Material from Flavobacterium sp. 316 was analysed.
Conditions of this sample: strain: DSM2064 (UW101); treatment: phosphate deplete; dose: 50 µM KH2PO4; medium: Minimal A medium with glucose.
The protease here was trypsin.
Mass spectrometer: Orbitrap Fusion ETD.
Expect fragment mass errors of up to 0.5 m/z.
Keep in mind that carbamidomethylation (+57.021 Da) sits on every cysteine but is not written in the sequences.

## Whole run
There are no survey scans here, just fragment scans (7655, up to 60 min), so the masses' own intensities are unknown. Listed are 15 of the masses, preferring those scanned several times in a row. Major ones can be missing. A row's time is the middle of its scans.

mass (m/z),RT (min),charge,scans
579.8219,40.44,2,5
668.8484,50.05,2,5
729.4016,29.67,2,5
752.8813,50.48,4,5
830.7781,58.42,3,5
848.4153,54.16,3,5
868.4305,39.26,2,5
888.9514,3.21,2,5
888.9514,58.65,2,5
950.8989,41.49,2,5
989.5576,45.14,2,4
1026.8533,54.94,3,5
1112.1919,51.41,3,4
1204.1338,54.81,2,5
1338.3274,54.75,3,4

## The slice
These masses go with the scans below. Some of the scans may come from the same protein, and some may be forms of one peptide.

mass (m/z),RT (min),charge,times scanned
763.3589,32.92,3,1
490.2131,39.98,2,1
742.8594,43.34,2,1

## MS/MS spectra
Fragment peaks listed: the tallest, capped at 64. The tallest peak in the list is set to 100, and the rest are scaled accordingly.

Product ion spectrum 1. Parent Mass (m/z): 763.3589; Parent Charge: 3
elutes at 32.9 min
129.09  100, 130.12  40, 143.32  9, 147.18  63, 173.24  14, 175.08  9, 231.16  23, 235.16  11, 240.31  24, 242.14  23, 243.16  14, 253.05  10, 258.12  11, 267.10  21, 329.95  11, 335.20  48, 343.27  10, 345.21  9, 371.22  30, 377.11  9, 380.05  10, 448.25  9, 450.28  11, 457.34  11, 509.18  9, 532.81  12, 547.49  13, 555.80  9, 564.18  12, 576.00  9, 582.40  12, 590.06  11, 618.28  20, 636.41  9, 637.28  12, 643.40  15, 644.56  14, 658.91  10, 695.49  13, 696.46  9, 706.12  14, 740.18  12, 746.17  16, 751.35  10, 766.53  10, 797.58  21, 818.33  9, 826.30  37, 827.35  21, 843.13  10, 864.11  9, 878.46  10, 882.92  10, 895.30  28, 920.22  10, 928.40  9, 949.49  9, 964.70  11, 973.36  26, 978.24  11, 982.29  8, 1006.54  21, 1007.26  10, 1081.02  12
Leading candidate: no peptide assigned

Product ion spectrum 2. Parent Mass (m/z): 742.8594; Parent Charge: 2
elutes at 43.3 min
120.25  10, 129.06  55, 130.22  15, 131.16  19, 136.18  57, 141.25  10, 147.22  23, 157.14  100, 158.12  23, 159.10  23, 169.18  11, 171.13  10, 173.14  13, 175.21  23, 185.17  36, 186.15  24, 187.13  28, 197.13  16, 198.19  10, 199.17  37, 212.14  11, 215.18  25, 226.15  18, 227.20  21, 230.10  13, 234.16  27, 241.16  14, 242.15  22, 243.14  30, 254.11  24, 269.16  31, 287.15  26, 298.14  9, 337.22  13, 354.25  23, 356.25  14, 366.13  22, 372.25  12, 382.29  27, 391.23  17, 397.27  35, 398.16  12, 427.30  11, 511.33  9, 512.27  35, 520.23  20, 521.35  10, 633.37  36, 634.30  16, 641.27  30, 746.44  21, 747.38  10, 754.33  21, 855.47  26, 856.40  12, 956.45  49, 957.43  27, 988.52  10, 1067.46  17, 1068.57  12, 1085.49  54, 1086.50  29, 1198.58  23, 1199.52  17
Leading candidate: GAGTLETTIEDYSK (secure, 99%)
From: CubicO group peptidase, beta-lactamase class C family (SAMN02927916_4147, A0ABY0M572, Flavobacterium anhuiense)
Peak identities: 129.06 b2, 136.18 immonium Y, 147.22 y1, 186.15 b3, 234.16 y2, 269.16 b4-H2O, 287.15 b4, 372.25 a5, 382.29 b5-H2O, 397.27 y3, 398.16 y3 13C, 511.33 b6-H2O, 512.27 y4, 641.27 y5, 754.33 y6, 855.47 y7, 856.40 y7 13C, 956.45 y8, 957.43 y8 13C, 1067.46 y9-H2O, 1068.57 y9-H2O 13C, 1085.49 y9, 1086.50 y9 13C, 1198.58 y10, 1199.52 y10 13C

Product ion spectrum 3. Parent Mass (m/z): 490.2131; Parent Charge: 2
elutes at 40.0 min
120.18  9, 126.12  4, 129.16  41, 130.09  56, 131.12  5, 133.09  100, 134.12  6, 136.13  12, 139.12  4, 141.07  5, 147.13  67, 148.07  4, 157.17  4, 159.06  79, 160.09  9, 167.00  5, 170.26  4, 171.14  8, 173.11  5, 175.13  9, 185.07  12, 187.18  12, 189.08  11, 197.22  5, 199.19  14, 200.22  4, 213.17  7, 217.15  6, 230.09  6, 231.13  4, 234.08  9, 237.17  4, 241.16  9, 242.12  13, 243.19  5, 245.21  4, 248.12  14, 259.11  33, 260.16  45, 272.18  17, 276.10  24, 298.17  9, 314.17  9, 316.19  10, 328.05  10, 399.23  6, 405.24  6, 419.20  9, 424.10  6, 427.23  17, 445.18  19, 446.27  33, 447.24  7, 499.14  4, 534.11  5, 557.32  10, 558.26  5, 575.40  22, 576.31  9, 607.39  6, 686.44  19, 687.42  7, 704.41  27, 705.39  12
Leading candidate: DCEEWLK (secure, 99%)
From: Acetyl esterase/lipase (SAMN02927916_4173, A0ABY0M5A2, Flavobacterium anhuiense)
Peak identities: 129.16 y1-H2O, 130.09 y1-NH3, 147.13 y1, 159.06 immonium W, 242.12 y2-H2O, 248.12 a2, 260.16 y2, 276.10 b2, 405.24 b3, 446.27 y3, 447.24 y3 13C, 534.11 b4, 557.32 y4-H2O, 575.40 y4, 576.31 y4 13C, 704.41 y5, 705.39 y5 13C

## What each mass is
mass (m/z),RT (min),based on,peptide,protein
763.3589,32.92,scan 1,unknown,-
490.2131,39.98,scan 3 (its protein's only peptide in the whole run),DCEEWLK,Acetyl esterase/lipase (A0ABY0M5A2) (rests on one peptide)
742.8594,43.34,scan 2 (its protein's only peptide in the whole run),GAGTLETTIEDYSK,"CubicO group peptidase, beta-lactamase class C family (A0ABY0M572) (rests on one peptide)"